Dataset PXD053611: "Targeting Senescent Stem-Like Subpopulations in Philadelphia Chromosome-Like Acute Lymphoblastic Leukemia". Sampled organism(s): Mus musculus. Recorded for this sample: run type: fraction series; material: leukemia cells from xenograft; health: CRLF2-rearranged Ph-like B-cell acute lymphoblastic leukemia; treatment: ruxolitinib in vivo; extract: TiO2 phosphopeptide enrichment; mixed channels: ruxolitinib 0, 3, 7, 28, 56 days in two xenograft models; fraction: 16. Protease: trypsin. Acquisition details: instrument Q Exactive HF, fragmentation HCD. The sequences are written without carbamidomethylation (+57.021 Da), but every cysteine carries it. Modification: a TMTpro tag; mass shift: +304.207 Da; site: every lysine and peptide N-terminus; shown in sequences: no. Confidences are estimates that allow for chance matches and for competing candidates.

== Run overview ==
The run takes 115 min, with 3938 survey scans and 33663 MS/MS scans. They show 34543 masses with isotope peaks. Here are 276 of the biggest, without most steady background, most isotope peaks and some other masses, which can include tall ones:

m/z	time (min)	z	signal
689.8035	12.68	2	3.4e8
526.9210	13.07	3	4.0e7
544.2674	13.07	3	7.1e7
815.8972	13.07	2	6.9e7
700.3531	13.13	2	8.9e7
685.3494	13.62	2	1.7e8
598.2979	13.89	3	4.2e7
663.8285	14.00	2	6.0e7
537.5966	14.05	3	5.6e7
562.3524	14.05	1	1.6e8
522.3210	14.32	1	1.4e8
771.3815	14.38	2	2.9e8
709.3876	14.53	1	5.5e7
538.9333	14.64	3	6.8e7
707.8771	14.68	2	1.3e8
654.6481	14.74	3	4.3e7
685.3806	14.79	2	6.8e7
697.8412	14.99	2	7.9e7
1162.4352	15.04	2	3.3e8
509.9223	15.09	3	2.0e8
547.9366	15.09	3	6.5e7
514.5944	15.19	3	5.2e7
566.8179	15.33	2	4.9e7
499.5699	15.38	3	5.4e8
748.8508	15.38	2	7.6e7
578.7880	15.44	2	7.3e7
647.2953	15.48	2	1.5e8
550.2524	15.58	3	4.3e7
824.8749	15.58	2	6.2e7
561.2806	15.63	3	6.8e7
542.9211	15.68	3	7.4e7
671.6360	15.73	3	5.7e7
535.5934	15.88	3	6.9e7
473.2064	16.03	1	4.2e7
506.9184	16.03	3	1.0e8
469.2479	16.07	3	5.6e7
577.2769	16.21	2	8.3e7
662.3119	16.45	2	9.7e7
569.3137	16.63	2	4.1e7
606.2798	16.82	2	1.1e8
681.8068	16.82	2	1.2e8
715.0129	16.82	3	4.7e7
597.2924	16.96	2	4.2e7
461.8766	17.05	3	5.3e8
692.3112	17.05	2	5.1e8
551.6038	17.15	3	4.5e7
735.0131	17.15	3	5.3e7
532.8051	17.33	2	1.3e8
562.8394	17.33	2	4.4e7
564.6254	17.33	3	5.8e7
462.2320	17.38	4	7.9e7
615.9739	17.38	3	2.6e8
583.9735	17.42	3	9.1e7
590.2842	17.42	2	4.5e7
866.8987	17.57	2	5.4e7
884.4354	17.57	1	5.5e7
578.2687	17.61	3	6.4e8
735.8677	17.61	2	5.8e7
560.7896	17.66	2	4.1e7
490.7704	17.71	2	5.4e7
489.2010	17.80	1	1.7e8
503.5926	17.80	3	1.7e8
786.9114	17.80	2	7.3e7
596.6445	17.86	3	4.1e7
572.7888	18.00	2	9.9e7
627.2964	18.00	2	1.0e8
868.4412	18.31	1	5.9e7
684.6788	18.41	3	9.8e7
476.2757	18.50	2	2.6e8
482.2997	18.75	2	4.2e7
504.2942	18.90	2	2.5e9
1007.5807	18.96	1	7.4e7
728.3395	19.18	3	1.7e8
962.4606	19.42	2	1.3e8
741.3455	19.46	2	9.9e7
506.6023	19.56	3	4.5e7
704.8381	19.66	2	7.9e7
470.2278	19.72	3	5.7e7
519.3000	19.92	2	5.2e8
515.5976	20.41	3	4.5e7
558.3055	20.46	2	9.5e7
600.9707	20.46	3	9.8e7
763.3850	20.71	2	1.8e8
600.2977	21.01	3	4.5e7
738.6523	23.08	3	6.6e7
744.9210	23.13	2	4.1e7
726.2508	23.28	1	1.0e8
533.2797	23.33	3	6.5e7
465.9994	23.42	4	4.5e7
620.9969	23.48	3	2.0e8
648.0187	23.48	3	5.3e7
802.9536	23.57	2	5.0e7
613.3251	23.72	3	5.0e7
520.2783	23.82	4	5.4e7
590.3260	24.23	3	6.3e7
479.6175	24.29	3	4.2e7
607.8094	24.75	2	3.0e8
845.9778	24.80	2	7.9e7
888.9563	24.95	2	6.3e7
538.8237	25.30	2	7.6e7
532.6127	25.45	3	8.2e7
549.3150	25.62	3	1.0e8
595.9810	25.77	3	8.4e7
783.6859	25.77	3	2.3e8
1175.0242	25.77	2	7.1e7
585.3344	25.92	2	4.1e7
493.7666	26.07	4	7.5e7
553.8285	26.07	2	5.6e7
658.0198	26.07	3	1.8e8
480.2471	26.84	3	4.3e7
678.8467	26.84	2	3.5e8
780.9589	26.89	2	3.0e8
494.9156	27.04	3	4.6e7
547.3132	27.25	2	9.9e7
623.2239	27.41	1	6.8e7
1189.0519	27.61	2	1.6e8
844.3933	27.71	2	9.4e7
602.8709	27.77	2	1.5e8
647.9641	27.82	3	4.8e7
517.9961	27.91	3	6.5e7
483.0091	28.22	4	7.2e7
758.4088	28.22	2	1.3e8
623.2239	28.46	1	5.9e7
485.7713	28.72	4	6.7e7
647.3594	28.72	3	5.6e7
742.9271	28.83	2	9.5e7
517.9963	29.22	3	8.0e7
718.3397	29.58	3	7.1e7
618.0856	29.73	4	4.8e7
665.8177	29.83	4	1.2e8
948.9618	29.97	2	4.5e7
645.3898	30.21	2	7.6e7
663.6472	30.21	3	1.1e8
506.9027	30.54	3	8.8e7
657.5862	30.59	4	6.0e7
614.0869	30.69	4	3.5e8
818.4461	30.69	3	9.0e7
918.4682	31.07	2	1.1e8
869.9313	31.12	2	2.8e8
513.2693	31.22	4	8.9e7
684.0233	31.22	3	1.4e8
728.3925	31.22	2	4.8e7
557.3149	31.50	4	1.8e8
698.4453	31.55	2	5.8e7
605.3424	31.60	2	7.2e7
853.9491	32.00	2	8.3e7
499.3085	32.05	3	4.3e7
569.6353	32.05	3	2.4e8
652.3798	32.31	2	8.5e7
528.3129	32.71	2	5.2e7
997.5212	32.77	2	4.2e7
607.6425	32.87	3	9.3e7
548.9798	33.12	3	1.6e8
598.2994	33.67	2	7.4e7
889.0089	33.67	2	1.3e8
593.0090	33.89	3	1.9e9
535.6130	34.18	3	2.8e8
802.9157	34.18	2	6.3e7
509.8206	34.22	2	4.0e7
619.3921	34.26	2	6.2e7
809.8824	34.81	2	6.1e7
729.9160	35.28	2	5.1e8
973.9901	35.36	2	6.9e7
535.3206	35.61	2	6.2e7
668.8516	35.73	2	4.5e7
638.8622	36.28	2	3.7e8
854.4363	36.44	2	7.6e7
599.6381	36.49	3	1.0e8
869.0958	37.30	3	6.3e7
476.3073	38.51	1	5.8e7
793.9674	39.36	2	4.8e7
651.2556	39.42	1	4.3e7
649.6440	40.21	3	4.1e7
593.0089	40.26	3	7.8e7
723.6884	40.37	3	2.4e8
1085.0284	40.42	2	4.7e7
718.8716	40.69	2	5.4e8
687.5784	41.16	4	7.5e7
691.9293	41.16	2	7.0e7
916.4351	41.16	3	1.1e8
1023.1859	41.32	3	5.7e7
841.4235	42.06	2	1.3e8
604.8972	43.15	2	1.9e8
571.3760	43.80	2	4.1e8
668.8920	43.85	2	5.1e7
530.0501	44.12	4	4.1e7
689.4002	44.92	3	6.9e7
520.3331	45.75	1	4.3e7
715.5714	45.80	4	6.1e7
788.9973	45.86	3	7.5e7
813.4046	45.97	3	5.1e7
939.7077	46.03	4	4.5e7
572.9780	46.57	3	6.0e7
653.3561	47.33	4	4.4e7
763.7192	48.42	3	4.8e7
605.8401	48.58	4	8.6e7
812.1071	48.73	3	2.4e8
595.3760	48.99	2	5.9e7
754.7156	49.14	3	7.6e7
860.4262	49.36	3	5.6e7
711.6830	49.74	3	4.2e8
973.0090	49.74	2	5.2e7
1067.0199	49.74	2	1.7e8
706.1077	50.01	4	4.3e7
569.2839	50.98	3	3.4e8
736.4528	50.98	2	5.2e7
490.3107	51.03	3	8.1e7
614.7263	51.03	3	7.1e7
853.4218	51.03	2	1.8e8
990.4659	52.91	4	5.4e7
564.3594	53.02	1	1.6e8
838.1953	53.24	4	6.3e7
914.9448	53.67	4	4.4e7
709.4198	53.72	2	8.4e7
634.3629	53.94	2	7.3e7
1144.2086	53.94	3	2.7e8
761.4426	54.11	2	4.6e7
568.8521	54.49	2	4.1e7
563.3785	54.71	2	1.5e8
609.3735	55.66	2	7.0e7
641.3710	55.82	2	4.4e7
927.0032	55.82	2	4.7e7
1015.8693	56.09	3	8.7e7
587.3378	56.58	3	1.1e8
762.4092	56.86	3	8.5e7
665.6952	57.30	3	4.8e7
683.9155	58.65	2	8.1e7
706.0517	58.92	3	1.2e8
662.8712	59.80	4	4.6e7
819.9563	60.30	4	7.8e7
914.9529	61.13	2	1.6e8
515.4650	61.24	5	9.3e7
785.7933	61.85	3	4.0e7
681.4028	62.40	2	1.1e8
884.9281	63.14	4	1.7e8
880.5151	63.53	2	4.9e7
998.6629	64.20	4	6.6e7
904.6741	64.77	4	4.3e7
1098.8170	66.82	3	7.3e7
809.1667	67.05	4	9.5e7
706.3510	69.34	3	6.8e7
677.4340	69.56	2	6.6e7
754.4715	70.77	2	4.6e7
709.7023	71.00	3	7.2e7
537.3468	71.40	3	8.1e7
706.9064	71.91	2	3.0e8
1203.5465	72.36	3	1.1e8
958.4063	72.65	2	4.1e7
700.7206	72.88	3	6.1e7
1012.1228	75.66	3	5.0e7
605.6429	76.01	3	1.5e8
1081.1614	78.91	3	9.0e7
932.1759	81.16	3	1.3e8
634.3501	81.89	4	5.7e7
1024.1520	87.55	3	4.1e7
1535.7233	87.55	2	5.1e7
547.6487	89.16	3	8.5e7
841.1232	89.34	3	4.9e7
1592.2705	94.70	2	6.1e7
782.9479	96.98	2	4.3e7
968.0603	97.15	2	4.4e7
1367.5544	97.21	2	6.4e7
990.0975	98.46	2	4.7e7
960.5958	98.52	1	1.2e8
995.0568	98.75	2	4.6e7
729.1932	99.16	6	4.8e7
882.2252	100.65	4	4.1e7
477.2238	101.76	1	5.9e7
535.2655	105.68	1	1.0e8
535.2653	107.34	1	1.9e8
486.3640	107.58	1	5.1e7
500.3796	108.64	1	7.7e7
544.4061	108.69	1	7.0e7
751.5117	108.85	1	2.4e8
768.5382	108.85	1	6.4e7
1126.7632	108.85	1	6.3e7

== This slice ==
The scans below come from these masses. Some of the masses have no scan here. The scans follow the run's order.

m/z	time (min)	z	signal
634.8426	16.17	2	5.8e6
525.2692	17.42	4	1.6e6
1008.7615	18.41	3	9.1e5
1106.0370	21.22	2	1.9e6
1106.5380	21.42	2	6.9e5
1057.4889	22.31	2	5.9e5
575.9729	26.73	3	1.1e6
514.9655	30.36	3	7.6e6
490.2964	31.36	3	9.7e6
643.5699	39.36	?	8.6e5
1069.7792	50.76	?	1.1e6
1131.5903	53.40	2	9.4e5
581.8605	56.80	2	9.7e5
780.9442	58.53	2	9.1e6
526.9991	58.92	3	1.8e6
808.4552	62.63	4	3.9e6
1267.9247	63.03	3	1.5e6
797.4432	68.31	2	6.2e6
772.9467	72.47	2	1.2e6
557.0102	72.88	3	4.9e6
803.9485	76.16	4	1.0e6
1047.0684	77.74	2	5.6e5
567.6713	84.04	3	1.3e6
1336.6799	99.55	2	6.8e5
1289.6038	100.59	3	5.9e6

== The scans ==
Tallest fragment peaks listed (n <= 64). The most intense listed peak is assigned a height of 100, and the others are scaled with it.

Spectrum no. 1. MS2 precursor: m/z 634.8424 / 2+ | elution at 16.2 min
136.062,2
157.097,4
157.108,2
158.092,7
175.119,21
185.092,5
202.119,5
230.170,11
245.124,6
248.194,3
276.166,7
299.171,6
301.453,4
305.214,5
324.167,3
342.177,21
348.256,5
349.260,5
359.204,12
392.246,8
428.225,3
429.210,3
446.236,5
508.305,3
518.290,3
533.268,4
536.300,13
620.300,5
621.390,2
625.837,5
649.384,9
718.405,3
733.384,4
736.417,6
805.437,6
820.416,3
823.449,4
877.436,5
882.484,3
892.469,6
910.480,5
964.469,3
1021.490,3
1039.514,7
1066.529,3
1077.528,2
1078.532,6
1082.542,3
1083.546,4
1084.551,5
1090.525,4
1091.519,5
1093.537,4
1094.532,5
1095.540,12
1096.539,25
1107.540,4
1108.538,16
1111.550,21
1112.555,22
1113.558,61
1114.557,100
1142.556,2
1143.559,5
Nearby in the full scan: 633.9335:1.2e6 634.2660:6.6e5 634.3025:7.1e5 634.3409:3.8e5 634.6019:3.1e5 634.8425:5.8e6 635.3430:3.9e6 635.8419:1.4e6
Top candidate: SGSISSSPSR - very high, 99%
Fragment assignments: {"342.177": "y3-NH3", "175.119": "y1", "536.300": "b3", "359.204": "y3", "649.384": "b4", "392.246": "b1", "158.092": "y1-NH3", "892.469": "b7-H2O", "736.417": "b5", "245.124": "y2-NH3", "805.437": "b6-H2O", "625.837": "parent-H2O 2+", "877.436": "y9", "620.300": "y6", "446.236": "y4", "910.480": "b7", "305.214": "intact tag", "823.449": "b6", "733.384": "y7", "533.268": "y5", "820.416": "y8", "518.290": "b3-H2O", "428.225": "y4-H2O", "429.210": "y4-NH3", "882.484": "a7", "718.405": "b5-H2O", "508.305": "a3", "621.390": "a4", "157.108": "y1-H2O"}

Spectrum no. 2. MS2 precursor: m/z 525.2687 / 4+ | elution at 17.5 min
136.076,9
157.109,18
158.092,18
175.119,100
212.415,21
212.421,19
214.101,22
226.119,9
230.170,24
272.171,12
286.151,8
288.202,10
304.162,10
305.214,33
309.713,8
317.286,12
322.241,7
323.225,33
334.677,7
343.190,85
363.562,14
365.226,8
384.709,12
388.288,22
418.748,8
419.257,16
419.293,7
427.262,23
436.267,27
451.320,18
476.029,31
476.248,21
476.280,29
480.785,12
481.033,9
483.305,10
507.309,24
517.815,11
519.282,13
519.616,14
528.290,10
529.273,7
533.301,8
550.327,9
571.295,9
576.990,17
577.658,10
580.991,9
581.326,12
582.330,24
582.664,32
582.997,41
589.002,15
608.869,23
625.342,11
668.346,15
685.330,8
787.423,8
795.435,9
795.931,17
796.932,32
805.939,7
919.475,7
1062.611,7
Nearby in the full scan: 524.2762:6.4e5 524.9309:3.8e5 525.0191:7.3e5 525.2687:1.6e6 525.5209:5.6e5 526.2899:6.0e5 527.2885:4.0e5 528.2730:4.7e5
Top candidate: NNKS(+79.97)VT(+79.97)PQRER selected as M+1 - very high, 99%
Fragment assignments: {"175.119": "y1", "343.190": "y5 2+", "305.214": "intact tag", "157.109": "y1-H2O", "158.092": "y1-NH3", "419.257": "b1", "668.346": "y5-NH3", "384.709": "y6-H3PO4 2+", "517.815": "b4-H3PO4 2+", "304.162": "y2", "483.305": "b3 2+", "571.295": "y4-NH3", "533.301": "b2", "286.151": "y2-H2O", "334.677": "y5-NH3 2+"}

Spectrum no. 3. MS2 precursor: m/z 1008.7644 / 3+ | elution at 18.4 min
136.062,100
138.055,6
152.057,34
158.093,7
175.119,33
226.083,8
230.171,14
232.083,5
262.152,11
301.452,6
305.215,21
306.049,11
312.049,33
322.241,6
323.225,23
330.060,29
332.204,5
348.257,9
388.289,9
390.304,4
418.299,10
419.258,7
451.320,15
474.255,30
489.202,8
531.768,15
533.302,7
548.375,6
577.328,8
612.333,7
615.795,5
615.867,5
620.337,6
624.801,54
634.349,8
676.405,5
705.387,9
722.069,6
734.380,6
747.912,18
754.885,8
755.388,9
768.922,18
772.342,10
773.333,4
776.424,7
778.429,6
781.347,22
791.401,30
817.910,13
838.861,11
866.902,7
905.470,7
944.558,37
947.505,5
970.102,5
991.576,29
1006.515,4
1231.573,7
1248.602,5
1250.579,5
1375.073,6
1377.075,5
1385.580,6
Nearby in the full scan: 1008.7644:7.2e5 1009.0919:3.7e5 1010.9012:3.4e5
Top candidate: NNTAADTEDEES(+79.97)DGEDRGGGTSGSLR - low, 55%; or NNTAADT(+79.97)EDEESDGEDRGGGTSGSLR - low, 45%
Fragment assignments under the best match: {"624.801": "y13 2+", "175.119": "y1", "474.255": "y10 2+", "791.401": "y9", "781.347": "y16-H3PO4 2+", "305.215": "intact tag", "531.768": "y11 2+", "705.387": "b4", "634.349": "b3", "419.258": "b1", "1231.573": "y13-NH3", "533.302": "b2", "158.093": "y1-NH3", "776.424": "b5", "734.380": "y8", "620.337": "y6", "615.795": "y13-H2O 2+", "947.505": "y10", "1248.602": "y13"}

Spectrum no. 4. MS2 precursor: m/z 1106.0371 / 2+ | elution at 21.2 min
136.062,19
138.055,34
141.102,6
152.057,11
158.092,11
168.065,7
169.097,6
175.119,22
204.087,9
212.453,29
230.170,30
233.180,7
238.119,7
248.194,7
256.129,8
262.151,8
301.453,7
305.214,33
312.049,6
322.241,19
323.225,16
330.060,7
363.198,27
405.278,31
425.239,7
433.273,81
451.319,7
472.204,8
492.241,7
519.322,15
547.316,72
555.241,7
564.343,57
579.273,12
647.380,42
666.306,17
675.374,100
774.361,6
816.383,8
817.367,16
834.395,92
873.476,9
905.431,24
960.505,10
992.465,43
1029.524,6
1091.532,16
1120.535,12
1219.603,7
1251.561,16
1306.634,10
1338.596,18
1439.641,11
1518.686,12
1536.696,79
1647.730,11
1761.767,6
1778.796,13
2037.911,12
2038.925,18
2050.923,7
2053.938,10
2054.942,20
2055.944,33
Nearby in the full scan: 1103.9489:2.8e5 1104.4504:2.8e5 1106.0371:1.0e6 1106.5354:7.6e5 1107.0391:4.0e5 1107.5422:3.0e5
Top candidate: QNQPTSCVSAPASSETSR - very high, 99%
Fragment assignments: {"675.374": "b3", "834.395": "y8", "433.273": "b1", "1536.696": "y15", "547.316": "b2", "992.465": "y10", "647.380": "a3", "305.214": "intact tag", "405.278": "a1", "363.198": "y3", "905.431": "y9", "175.119": "y1", "1338.596": "y13", "666.306": "y6", "817.367": "y8-NH3", "1091.532": "y11", "1251.561": "y12", "519.322": "a2", "1778.796": "y17", "1518.686": "y15-H2O", "1120.535": "b7", "579.273": "y5", "1647.730": "y16-NH3", "158.092": "y1-NH3", "1439.641": "y14", "960.505": "b6", "1306.634": "b9", "873.476": "b5", "256.129": "internal SAP", "472.204": "internal PASSE", "816.383": "y8-H2O", "262.151": "y2", "238.119": "internal SAP-H2O", "492.241": "y4", "1219.603": "b8", "169.097": "internal AP", "1761.767": "y17-NH3", "141.102": "internal AP-CO"}

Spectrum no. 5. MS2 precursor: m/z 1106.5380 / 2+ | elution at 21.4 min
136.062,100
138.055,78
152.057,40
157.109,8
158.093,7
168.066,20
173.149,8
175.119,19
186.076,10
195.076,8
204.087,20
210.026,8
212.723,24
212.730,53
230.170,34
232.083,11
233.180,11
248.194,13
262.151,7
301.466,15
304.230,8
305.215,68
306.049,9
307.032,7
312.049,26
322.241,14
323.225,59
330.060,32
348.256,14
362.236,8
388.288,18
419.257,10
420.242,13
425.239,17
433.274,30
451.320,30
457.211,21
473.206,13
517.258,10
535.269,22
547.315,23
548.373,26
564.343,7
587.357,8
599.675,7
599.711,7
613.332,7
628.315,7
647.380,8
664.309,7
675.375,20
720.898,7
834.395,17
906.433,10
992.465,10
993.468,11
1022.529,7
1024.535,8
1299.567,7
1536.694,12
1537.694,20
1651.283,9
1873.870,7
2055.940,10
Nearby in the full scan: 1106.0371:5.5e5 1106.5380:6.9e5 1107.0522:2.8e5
Top candidate: QNQPTSCVSAPASSETSR selected as M+1 - high, 90%
Fragment assignments: {"305.215": "intact tag", "433.274": "b1", "547.315": "b2", "1537.694": "y15 13C", "675.375": "b3", "175.119": "y1", "834.395": "y8", "1536.694": "y15", "993.468": "y10 13C", "992.465": "y10", "157.109": "y1-H2O", "647.380": "a3", "262.151": "y2", "158.093": "y1-NH3"}

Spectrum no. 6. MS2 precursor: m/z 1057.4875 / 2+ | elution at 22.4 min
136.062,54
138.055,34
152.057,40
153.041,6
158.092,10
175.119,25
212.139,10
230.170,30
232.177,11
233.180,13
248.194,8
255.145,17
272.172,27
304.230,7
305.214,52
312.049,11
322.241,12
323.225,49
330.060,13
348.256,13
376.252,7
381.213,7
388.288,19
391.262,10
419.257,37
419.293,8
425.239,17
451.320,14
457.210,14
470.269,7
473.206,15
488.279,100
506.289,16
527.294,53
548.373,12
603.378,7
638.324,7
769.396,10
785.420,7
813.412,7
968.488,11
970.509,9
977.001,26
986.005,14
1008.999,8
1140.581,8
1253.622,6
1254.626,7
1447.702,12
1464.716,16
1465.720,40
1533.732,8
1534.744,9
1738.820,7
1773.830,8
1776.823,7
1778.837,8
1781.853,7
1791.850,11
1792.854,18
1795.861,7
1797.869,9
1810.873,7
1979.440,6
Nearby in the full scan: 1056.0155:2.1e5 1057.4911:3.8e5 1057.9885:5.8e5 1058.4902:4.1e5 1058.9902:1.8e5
Top candidate: NS(+79.97)PNNM(+15.99)SLSNQPGTPR - very low, 35%; or NSPNNM(+15.99)S(+79.97)LSNQPGTPR - very low, 30%; or NSPNNM(+15.99)SLS(+79.97)NQPGTPR - very low, 25%
Fragment assignments under the best match: {"488.279": "b2-H3PO4", "527.294": "y5", "305.214": "intact tag", "419.257": "b1", "272.172": "y2", "175.119": "y1", "255.145": "y2-NH3", "1464.716": "y14-CH4SO", "769.396": "y7", "391.262": "a1", "158.092": "y1-NH3", "638.324": "y6-NH3", "1254.626": "y12-CH4SO 13C", "813.412": "b5-H3PO4", "1253.622": "y12-CH4SO"}

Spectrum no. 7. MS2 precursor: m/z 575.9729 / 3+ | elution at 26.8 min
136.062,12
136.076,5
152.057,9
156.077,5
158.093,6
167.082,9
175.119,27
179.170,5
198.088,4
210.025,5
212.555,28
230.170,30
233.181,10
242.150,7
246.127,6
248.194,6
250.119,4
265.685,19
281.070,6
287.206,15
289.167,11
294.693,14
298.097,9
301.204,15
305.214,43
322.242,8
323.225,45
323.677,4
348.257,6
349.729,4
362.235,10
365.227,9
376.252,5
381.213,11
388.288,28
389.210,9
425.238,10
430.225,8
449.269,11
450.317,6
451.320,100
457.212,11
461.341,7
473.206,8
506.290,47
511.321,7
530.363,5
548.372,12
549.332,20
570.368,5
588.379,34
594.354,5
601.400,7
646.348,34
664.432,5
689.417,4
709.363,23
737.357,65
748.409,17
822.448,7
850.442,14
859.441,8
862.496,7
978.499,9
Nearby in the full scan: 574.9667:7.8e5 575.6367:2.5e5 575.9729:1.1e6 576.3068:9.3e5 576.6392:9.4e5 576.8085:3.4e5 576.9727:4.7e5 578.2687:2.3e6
Top candidate: GSGACIQCHK - very high, 99%
Fragment assignments: {"451.320": "y1", "737.357": "b5", "506.290": "b3", "305.214": "intact tag", "588.379": "y2", "709.363": "a5", "748.409": "y3", "294.693": "y2 2+", "850.442": "b6", "449.269": "b2", "362.235": "b1", "978.499": "b7", "430.225": "y4-NH3 2+", "859.441": "y4-NH3", "822.448": "a6", "570.368": "y2-H2O"}

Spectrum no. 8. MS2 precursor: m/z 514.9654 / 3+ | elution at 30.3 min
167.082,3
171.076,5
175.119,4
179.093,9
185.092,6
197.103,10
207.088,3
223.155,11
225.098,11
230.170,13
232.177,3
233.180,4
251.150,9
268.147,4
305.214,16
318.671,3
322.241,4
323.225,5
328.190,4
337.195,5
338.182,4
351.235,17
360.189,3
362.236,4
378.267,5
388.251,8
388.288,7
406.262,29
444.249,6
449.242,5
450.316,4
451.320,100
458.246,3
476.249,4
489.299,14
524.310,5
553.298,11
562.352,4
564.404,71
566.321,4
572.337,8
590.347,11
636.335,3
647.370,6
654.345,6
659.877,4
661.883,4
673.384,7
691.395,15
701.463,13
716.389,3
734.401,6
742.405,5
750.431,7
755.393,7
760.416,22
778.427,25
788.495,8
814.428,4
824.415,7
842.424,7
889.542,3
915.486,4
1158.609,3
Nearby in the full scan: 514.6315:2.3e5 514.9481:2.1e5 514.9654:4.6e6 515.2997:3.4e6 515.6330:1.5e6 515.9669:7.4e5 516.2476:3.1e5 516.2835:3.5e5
Top candidate: TM(+15.99)TTSHLK - very high, 99%
Fragment assignments: {"451.320": "y1", "564.404": "y2", "406.262": "b1", "778.427": "b5-CH4SO", "351.235": "y3 2+", "305.214": "intact tag", "691.395": "b4-CH4SO", "489.299": "b2-CH4SO", "701.463": "y3", "590.347": "b3-CH4SO", "553.298": "b2", "225.098": "internal SH", "223.155": "internal HL-CO", "197.103": "internal SH-CO", "251.150": "internal HL", "788.495": "y4", "842.424": "b5", "755.393": "b4", "824.415": "b5-H2O", "654.345": "b3", "378.267": "a1", "915.486": "b6-CH4SO", "338.182": "internal SHL", "814.428": "a5", "207.088": "internal SH-H2O", "889.542": "y5", "636.335": "b3-H2O"}

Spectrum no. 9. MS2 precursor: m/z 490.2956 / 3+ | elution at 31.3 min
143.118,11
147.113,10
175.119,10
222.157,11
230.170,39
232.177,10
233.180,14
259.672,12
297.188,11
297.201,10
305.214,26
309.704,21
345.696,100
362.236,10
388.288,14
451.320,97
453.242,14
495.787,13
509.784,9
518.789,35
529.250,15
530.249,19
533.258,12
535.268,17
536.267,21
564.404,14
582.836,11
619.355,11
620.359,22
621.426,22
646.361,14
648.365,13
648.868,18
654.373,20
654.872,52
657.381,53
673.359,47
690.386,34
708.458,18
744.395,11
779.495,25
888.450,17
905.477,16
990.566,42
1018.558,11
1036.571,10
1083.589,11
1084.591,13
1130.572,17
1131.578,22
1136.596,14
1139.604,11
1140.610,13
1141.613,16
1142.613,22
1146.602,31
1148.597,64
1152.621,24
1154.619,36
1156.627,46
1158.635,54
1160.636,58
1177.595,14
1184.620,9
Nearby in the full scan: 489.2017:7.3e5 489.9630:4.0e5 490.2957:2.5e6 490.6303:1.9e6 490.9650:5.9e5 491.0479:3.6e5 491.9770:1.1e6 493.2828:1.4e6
Top candidate: GRGDASGLK - very high, 99%
Fragment assignments: {"345.696": "b4 2+", "451.320": "y1", "673.359": "b4-NH3", "990.566": "a8", "690.386": "b4", "305.214": "intact tag", "779.495": "y5", "621.426": "y3", "708.458": "y4", "888.450": "b7-NH3", "905.477": "b7", "564.404": "y2", "453.242": "b7 2+", "259.672": "b2 2+", "1018.558": "b8", "744.395": "b5-NH3", "362.236": "b1", "509.784": "b8 2+"}

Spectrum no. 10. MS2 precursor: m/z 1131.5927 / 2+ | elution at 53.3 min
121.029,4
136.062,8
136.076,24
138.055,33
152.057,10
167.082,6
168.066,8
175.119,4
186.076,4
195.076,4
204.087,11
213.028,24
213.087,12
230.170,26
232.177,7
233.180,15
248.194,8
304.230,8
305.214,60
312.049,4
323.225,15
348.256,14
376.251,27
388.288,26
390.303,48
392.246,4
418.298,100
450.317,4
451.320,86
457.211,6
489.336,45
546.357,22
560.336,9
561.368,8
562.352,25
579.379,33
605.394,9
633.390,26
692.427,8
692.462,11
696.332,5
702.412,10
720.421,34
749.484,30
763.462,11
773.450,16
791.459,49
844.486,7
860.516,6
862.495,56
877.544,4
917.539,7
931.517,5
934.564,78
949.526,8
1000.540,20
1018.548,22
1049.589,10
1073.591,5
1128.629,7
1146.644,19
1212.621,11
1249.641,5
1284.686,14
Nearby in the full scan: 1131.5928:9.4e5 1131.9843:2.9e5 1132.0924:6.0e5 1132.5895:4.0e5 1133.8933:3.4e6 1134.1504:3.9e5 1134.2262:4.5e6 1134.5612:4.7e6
Top candidate: LAGSSAASS(+79.97)PN(+0.98)GQGLQK - high, 90%
Fragment assignments: {"418.298": "b1", "451.320": "y1", "934.564": "y6", "305.214": "intact tag", "862.495": "b7", "791.459": "b6", "390.303": "a1", "489.336": "b2", "720.421": "b5", "579.379": "y2", "749.484": "y4", "633.390": "b4", "562.352": "y2-NH3", "546.357": "b3", "1018.548": "b9-H3PO4", "1146.644": "y8", "773.450": "b6-H2O", "213.087": "internal PN(+0.98)", "692.462": "y3", "763.462": "a6", "702.412": "b5-H2O", "1049.589": "y7", "605.394": "a4", "692.427": "a5", "949.526": "b8", "561.368": "y2-H2O", "844.486": "b7-H2O", "917.539": "y6-NH3", "860.516": "y5-NH3", "931.517": "b8-H2O", "877.544": "y5"}

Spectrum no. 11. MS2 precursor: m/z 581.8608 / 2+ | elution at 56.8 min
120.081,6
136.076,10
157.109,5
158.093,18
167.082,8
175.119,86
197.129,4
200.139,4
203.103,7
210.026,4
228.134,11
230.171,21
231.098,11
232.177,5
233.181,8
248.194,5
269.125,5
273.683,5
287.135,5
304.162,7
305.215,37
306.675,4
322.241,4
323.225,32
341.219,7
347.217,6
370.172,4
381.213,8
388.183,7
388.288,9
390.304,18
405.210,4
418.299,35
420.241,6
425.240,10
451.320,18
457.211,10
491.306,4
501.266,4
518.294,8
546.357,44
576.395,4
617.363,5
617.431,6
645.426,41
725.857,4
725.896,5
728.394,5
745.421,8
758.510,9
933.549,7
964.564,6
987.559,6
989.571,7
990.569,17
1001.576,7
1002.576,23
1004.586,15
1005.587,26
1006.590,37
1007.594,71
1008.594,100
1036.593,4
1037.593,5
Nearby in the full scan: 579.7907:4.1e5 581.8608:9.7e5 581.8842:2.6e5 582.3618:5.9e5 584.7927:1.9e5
Top candidate: IQVITER - high, 90%
Fragment assignments: {"175.119": "y1", "546.357": "b2", "645.426": "b3", "305.215": "intact tag", "418.299": "b1", "158.093": "y1-NH3", "390.304": "a1", "758.510": "b4", "745.421": "y6", "518.294": "y4", "388.183": "y3-NH3", "304.162": "y2", "341.219": "internal QVI", "617.431": "a3", "287.135": "y2-NH3", "617.363": "y5", "157.109": "y1-H2O", "728.394": "y6-NH3", "405.210": "y3", "501.266": "y4-NH3"}

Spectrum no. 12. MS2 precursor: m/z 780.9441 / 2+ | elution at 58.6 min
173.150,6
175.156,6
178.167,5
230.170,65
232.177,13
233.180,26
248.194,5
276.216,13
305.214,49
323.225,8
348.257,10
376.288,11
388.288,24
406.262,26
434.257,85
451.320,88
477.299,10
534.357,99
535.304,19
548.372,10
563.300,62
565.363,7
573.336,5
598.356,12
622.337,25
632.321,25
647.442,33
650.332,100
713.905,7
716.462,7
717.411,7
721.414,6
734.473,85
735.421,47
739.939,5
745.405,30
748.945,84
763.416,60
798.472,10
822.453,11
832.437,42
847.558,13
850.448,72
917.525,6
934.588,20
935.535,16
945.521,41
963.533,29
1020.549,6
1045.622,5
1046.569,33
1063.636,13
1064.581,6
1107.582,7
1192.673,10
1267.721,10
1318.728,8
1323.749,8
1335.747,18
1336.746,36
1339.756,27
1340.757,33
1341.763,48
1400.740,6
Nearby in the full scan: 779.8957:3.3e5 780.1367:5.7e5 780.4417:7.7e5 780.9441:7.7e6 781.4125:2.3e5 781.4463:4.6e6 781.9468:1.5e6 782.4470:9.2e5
Top candidate: EESISLM(+15.99)K - very high, 99%
Fragment assignments: {"650.332": "b3", "534.357": "y2-CH4SO", "451.320": "y1", "434.257": "b1", "734.473": "y4-CH4SO", "748.945": "parent-CH4SO 2+", "850.448": "b5", "563.300": "b2", "763.416": "b4", "305.214": "intact tag", "735.421": "a4", "832.437": "b5-H2O", "945.521": "b6-H2O", "1046.569": "b7-CH4SO", "647.442": "y3-CH4SO", "745.405": "b4-H2O", "963.533": "b6", "406.262": "a1", "632.321": "b3-H2O", "622.337": "a3", "934.588": "y6-CH4SO", "535.304": "a2", "935.535": "a6", "1063.636": "y7-CH4SO", "847.558": "y5-CH4SO", "598.356": "y2", "822.453": "a5", "798.472": "y4"}

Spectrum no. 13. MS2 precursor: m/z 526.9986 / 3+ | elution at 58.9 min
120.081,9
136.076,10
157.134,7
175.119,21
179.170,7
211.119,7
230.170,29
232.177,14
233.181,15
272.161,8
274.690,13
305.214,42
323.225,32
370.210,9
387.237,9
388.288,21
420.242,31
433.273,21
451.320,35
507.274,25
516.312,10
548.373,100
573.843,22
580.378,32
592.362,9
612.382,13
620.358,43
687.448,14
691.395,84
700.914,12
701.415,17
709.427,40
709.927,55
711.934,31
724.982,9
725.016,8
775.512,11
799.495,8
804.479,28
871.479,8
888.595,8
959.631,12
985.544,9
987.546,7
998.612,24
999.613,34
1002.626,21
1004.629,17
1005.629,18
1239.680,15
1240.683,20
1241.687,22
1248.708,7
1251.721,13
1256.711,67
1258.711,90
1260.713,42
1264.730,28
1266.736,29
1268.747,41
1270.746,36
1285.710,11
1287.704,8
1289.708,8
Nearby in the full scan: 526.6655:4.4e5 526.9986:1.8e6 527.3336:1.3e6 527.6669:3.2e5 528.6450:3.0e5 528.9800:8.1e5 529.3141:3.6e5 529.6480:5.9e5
Top candidate: DSLALARPK - very high, 99%
Fragment assignments: {"548.373": "y2", "691.395": "b4", "620.358": "b3", "305.214": "intact tag", "451.320": "y1", "580.378": "y8 2+", "420.242": "b1", "804.479": "b5", "507.274": "b2", "687.448": "y3-NH3", "274.690": "y2 2+", "959.631": "y6", "775.512": "y4", "516.312": "b7 2+", "592.362": "a3", "888.595": "y5", "272.161": "internal SLA"}

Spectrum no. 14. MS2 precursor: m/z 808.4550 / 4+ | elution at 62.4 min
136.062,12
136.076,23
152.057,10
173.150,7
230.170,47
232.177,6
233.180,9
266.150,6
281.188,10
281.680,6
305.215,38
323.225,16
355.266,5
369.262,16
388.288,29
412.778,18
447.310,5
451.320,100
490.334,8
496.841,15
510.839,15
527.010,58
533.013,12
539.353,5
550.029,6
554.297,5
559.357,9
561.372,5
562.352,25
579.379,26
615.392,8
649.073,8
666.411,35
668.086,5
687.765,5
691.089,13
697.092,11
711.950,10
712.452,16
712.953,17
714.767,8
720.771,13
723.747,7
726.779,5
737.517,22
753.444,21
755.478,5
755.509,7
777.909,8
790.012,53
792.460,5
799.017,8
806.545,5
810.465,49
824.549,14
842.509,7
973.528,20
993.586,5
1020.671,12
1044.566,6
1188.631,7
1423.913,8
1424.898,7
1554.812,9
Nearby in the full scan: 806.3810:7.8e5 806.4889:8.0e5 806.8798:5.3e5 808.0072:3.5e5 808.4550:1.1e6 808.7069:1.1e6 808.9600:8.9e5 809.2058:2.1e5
Top candidate: KSPVGKS(+79.97)PPATGSAYGSSQK - very high, 99%
Fragment assignments: {"451.320": "y1", "790.012": "b7-H3PO4 2+", "810.465": "y5", "305.215": "intact tag", "666.411": "y3", "579.379": "y2", "562.352": "y2-NH3", "136.076": "Imm-Y", "737.517": "b1", "753.444": "y4", "973.528": "y6", "412.778": "b2 2+", "369.262": "b1 2+", "510.839": "b4 2+", "824.549": "b2", "1020.671": "b4", "1554.812": "y13", "490.334": "internal GK", "777.909": "y13 2+", "755.509": "b6 2+", "266.150": "internal PPA", "281.680": "y2-NH3 2+", "1044.566": "y7", "561.372": "y2-H2O", "539.353": "b5 2+", "806.545": "b2-H2O", "792.460": "y5-H2O"}

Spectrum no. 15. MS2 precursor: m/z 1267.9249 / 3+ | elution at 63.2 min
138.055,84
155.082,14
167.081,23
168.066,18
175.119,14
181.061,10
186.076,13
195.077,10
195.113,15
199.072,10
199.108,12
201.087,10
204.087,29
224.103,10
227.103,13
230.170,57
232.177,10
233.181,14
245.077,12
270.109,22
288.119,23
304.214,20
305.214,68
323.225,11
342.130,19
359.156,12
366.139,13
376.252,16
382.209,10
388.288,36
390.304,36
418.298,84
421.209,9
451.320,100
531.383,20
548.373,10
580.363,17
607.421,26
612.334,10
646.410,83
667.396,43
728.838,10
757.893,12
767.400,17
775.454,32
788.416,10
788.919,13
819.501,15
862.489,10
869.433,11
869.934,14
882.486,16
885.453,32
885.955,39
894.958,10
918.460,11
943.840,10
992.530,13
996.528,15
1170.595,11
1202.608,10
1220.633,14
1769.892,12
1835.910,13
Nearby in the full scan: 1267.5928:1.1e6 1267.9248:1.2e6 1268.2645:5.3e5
Top candidate: LLDESES(+79.97)AASSRAPS(+79.97)PPPTASNSSNSQSEK selected as M+2 - very low, 25%; or LLDESESAASS(+79.97)RAPS(+79.97)PPPTASNSSNSQSEK selected as M+2 - very low, 20%; or LLDESESAAS(+79.97)SRAPS(+79.97)PPPTASNSSNSQSEK selected as M+2 - very low, 10%; or LLDESES(+79.97)AASS(+79.97)RAPSPPPTASNSSNSQSEK selected as M+2 - very low, 5%
Fragment assignments under the best match: {"451.320": "y1", "418.298": "b1", "646.410": "b3", "305.214": "intact tag", "667.396": "y3", "390.304": "a1", "775.454": "b4", "531.383": "b2", "580.363": "y2", "882.486": "y5", "996.528": "y6", "869.934": "y14 2+ 13C", "869.433": "y14 2+", "1170.595": "y8", "862.489": "b5"}

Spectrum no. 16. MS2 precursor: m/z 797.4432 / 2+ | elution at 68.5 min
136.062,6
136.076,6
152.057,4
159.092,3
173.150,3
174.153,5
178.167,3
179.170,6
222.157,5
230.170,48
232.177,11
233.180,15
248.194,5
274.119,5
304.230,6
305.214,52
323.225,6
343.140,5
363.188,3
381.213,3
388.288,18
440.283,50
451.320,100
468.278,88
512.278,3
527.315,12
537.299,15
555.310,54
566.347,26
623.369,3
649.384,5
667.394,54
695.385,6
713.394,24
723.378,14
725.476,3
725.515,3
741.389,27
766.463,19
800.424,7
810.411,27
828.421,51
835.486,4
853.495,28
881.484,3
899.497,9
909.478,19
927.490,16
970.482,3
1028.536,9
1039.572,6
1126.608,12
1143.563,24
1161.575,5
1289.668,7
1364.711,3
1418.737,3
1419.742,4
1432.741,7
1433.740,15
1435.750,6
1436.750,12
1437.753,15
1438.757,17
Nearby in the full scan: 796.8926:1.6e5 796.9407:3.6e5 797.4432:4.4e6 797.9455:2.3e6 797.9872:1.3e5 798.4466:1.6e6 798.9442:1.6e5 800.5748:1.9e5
Top candidate: YSWSVTDK - very high, 99%
Fragment assignments: {"451.320": "y1", "468.278": "b1", "667.394": "y3", "555.310": "b2", "305.214": "intact tag", "828.421": "b4", "440.283": "a1", "853.495": "y5", "741.389": "b3", "810.411": "b4-H2O", "566.347": "y2", "1143.563": "b7", "713.394": "a3", "766.463": "y4", "909.478": "b5-H2O", "927.490": "b5", "537.299": "b2-H2O", "723.378": "b3-H2O", "527.315": "a2", "1126.608": "y7", "899.497": "a5", "1028.536": "b6", "800.424": "a4", "136.076": "Imm-Y", "1039.572": "y6", "274.119": "internal SW", "649.384": "y3-H2O", "835.486": "y5-H2O", "159.092": "Imm-W"}

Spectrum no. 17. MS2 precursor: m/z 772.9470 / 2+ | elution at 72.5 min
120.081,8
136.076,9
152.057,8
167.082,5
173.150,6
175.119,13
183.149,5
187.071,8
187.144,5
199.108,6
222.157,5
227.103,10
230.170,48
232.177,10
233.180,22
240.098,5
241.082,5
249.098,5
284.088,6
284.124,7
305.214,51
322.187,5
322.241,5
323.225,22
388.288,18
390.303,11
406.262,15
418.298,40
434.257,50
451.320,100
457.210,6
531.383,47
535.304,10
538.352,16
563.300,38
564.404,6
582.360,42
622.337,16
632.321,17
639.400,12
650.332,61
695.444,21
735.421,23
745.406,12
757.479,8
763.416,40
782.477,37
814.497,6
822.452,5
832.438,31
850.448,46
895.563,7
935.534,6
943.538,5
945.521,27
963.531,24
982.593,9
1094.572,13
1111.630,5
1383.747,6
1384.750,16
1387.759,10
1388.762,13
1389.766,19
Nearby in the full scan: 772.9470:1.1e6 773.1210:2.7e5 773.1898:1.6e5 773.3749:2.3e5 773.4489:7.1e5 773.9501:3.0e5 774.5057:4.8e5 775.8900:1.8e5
Against scan 12, this peptide measures about 15.99 Da lighter. Shared peaks include that scan's b1, b2, b3, b4, b5, b6 and y1. Shifted by that mass: that scan's y2 to 582.360, y4 to 782.477.
Top candidate: EESISLMK - very high, 99%
Fragment assignments: {"451.320": "y1", "650.332": "b3", "305.214": "intact tag", "434.257": "b1", "850.448": "b5", "582.360": "y2", "763.416": "b4", "563.300": "b2", "782.477": "y4", "832.438": "b5-H2O", "945.521": "b6-H2O", "963.531": "b6", "735.421": "a4", "695.444": "y3", "632.321": "b3-H2O", "622.337": "a3", "406.262": "a1", "1094.572": "b7", "745.406": "b4-H2O", "535.304": "a2", "982.593": "y6", "895.563": "y5", "935.534": "a6", "822.452": "a5", "1111.630": "y7"}

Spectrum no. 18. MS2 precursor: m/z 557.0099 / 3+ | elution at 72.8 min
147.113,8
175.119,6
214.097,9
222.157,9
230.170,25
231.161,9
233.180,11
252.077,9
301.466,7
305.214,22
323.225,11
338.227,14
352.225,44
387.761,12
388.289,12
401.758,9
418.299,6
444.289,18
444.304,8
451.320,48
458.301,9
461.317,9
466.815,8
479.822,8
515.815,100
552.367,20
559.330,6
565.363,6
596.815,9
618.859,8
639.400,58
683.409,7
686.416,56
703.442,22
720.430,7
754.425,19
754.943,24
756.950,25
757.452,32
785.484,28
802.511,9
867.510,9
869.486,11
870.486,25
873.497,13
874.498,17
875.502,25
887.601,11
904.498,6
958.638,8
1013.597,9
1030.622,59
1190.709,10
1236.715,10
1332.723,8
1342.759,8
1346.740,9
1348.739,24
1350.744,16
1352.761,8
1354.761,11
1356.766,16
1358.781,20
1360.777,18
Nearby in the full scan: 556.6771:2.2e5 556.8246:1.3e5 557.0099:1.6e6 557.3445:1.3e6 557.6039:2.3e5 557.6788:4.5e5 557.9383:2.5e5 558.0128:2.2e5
Top candidate: RIN(+0.98)VELSTK - high, 85%
Fragment assignments: {"515.815": "b6 2+", "1030.622": "b6", "639.400": "y3", "451.320": "y1", "305.214": "intact tag", "552.367": "y2", "461.317": "b1", "1013.597": "b6-NH3", "231.161": "b1 2+", "559.330": "b7 2+"}

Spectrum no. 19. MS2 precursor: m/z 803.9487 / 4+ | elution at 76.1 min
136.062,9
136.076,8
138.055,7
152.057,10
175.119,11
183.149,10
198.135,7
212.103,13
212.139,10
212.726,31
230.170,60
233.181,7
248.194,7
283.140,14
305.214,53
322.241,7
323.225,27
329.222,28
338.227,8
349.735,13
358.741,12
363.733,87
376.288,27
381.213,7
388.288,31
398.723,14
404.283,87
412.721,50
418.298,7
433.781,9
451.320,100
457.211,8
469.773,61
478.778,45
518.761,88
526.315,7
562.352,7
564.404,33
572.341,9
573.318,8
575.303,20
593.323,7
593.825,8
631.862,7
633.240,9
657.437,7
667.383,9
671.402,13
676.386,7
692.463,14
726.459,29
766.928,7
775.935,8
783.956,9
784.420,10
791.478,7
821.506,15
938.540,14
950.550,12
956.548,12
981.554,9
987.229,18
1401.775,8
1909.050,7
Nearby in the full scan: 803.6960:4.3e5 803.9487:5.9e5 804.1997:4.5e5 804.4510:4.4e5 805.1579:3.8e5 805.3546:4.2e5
Top candidate: VPRS(+79.97)PDLPNAAQAQKEEQLK selected as M+1 - very high, 99%
Fragment assignments: {"451.320": "y1", "518.761": "b6 2+", "363.733": "b4-H3PO4 2+", "404.283": "b1", "469.773": "b6-H3PO4 2+", "305.214": "intact tag", "412.721": "b4 2+", "564.404": "y2", "726.459": "b4-H3PO4", "329.222": "b3 2+", "376.288": "a1", "575.303": "b7 2+", "821.506": "y4", "692.463": "y3", "938.540": "b6-H3PO4", "283.140": "internal PNA", "212.103": "internal PN", "950.550": "y5", "667.383": "b10-H3PO4 2+", "633.240": "internal PRS(+79.97)PD", "631.862": "b9-H3PO4 2+", "791.478": "y8 2+", "562.352": "internal KE", "526.315": "b7-H3PO4 2+", "657.437": "b3", "766.928": "b12-H3PO4 2+"}

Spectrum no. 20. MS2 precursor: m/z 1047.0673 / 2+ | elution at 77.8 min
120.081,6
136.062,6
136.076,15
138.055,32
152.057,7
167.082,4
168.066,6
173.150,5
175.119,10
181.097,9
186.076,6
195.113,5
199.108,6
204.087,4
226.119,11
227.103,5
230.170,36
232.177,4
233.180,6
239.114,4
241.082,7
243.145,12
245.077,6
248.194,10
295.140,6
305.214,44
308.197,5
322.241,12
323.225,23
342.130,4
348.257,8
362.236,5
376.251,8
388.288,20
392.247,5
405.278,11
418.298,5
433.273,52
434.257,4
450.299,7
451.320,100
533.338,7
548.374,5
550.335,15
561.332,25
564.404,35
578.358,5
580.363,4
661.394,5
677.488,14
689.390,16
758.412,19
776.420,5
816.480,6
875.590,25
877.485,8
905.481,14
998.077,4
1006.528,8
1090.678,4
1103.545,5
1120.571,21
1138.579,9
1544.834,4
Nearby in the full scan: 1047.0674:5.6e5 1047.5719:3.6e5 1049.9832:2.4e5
Top candidate: QQQS(+79.97)FTNPTLIK - moderate, 80%; or QQQSFT(+79.97)NPTLIK - very low, 15%
Fragment assignments under the best match: {"451.320": "y1", "433.273": "b1", "305.214": "intact tag", "564.404": "y2", "875.590": "y5", "561.332": "b2", "1120.571": "b7-H3PO4", "758.412": "b4-H3PO4", "689.390": "b3", "677.488": "y3", "905.481": "b5-H3PO4", "405.278": "a1", "181.097": "internal PT-H2O", "1006.528": "b6-H3PO4", "533.338": "a2", "120.081": "Imm-F", "199.108": "internal PT", "661.394": "a3", "1090.678": "y7", "998.077": "parent-H3PO4 2+", "1544.834": "b11-H3PO4"}

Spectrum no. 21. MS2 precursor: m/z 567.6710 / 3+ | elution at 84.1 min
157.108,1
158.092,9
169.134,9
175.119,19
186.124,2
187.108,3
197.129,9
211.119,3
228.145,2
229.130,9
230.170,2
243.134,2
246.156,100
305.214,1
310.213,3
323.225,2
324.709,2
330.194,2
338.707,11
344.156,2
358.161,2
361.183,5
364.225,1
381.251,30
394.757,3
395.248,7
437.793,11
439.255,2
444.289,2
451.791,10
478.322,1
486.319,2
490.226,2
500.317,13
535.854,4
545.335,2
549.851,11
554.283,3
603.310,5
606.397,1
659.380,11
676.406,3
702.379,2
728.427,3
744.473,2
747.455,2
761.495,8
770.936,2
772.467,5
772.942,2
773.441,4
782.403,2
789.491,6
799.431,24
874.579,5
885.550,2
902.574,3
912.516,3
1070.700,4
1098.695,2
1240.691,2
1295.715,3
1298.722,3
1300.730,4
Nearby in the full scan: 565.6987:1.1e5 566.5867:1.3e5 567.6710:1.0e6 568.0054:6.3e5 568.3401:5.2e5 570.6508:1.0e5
Top candidate: RTNIIPVIEDAR - moderate, 70%; or RTNIIPVLEDAR - very low, 30%
Fragment assignments under the best match: {"246.156": "y2", "799.431": "y7", "175.119": "y1", "500.317": "b6 2+", "549.851": "b7 2+", "338.707": "b3 2+", "659.380": "b3-NH3", "451.791": "b5 2+", "197.129": "internal PV", "169.134": "internal PV-CO", "158.092": "y1-NH3", "229.130": "y2-NH3", "761.495": "a4", "395.248": "b4 2+", "789.491": "b4", "772.467": "b4-NH3", "874.579": "a5", "361.183": "y3", "603.310": "y5", "1070.700": "a7", "728.427": "b10 2+", "310.213": "internal IPV", "902.574": "b5", "554.283": "internal PVIED", "912.516": "y8", "676.406": "b3", "702.379": "y6", "439.255": "internal PVIE", "1098.695": "b7", "358.161": "internal IED", "330.194": "b3-NH3 2+", "344.156": "y3-NH3", "490.226": "y4", "1240.691": "y11", "885.550": "b5-NH3", "782.403": "y7-NH3", "243.134": "internal IE", "545.335": "b2-NH3", "228.145": "y2-H2O", "606.397": "b8 2+", "305.214": "intact tag", "157.108": "y1-H2O"}

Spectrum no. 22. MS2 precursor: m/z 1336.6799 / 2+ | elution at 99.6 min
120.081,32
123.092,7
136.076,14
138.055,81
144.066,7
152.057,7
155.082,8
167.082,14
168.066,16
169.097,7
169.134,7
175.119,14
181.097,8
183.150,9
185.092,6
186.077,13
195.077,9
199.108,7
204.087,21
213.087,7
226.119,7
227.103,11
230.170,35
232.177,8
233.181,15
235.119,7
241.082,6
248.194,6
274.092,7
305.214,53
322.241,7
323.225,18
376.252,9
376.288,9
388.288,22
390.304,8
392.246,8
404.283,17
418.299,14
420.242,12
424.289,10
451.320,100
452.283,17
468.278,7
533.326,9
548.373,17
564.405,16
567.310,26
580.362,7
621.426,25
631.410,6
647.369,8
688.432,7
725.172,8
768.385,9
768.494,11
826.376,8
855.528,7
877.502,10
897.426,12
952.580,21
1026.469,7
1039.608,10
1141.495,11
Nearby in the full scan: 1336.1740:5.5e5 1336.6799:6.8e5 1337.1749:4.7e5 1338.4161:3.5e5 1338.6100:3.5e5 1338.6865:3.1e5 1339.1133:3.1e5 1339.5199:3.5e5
Top candidate: FDSNEEDTASVFAPSFGLK selected as M+3 - high, 90%
Fragment assignments: {"451.320": "y1", "305.214": "intact tag", "120.081": "Imm-F", "567.310": "b2", "621.426": "y3", "952.580": "y6", "452.283": "b1", "564.405": "y2", "897.426": "b5", "1141.495": "b7", "768.494": "y4", "424.289": "a1", "768.385": "b4", "855.528": "y5", "1026.469": "b6"}

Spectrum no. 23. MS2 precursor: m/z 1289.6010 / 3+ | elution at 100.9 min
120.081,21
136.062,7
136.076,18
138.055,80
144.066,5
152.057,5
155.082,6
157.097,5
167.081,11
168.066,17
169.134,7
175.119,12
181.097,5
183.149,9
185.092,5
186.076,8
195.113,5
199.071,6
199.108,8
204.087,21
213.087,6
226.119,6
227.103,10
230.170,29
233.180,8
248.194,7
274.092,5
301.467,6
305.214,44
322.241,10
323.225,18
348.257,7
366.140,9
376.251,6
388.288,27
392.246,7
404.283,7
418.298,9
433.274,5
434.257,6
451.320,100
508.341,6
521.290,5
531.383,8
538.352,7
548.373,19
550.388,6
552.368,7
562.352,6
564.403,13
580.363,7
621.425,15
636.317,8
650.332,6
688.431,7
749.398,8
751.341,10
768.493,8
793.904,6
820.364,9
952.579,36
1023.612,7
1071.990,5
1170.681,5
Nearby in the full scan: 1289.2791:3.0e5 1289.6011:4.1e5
Top candidate: SEDDS(+79.97)AKFDS(+79.97)NEEDTASVFAPSFGLK selected as M+1 - very low, 30%; or SEDDS(+79.97)AKFDSNEEDTAS(+79.97)VFAPSFGLK selected as M+1 - very low, 20%; or SEDDS(+79.97)AKFDSNEEDT(+79.97)ASVFAPSFGLK selected as M+1 - very low, 15%; or SEDDS(+79.97)AKFDSN(+0.98)EEDT(+79.97)ASVFAPSFGLK - very low, 10%
Fragment assignments under the best match: {"451.320": "y1", "305.214": "intact tag", "952.579": "y6", "120.081": "Imm-F", "621.425": "y3", "564.403": "y2", "751.341": "b4", "820.364": "b5-H3PO4", "636.317": "b3", "768.493": "y4", "392.246": "b1", "1023.612": "y7", "1170.681": "y8", "521.290": "b2"}

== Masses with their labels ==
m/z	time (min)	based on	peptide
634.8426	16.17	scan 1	SGSISSSPSR
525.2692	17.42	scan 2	NNKS(+79.97)VT(+79.97)PQRER selected as M+1
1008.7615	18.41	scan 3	NNTAADTEDEES(+79.97)DGEDRGGGTSGSLR (site uncertain)
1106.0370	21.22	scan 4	QNQPTSCVSAPASSETSR
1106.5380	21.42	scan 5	QNQPTSCVSAPASSETSR selected as M+1
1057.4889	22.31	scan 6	NS(+79.97)PNNM(+15.99)SLSNQPGTPR (site uncertain)
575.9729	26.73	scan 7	GSGACIQCHK
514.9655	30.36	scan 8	TM(+15.99)TTSHLK
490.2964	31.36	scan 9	GRGDASGLK
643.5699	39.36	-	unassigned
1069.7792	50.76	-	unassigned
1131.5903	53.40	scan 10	LAGSSAASS(+79.97)PN(+0.98)GQGLQK
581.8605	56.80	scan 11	IQVITER
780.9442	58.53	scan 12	EESISLM(+15.99)K
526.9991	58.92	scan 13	DSLALARPK
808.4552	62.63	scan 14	KSPVGKS(+79.97)PPATGSAYGSSQK
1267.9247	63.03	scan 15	LLDESES(+79.97)AASSRAPS(+79.97)PPPTASNSSNSQSEK selected as M+2 (only a guess)
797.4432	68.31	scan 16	YSWSVTDK
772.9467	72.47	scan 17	EESISLMK
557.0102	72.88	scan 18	RIN(+0.98)VELSTK
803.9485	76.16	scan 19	VPRS(+79.97)PDLPNAAQAQKEEQLK selected as M+1
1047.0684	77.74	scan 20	QQQS(+79.97)FTNPTLIK (site uncertain)
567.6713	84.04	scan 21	RTNIIPVIEDAR (I or L uncertain)
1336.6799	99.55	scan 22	FDSNEEDTASVFAPSFGLK selected as M+3
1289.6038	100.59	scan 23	SEDDS(+79.97)AKFDS(+79.97)NEEDTASVFAPSFGLK selected as M+1 (only a guess)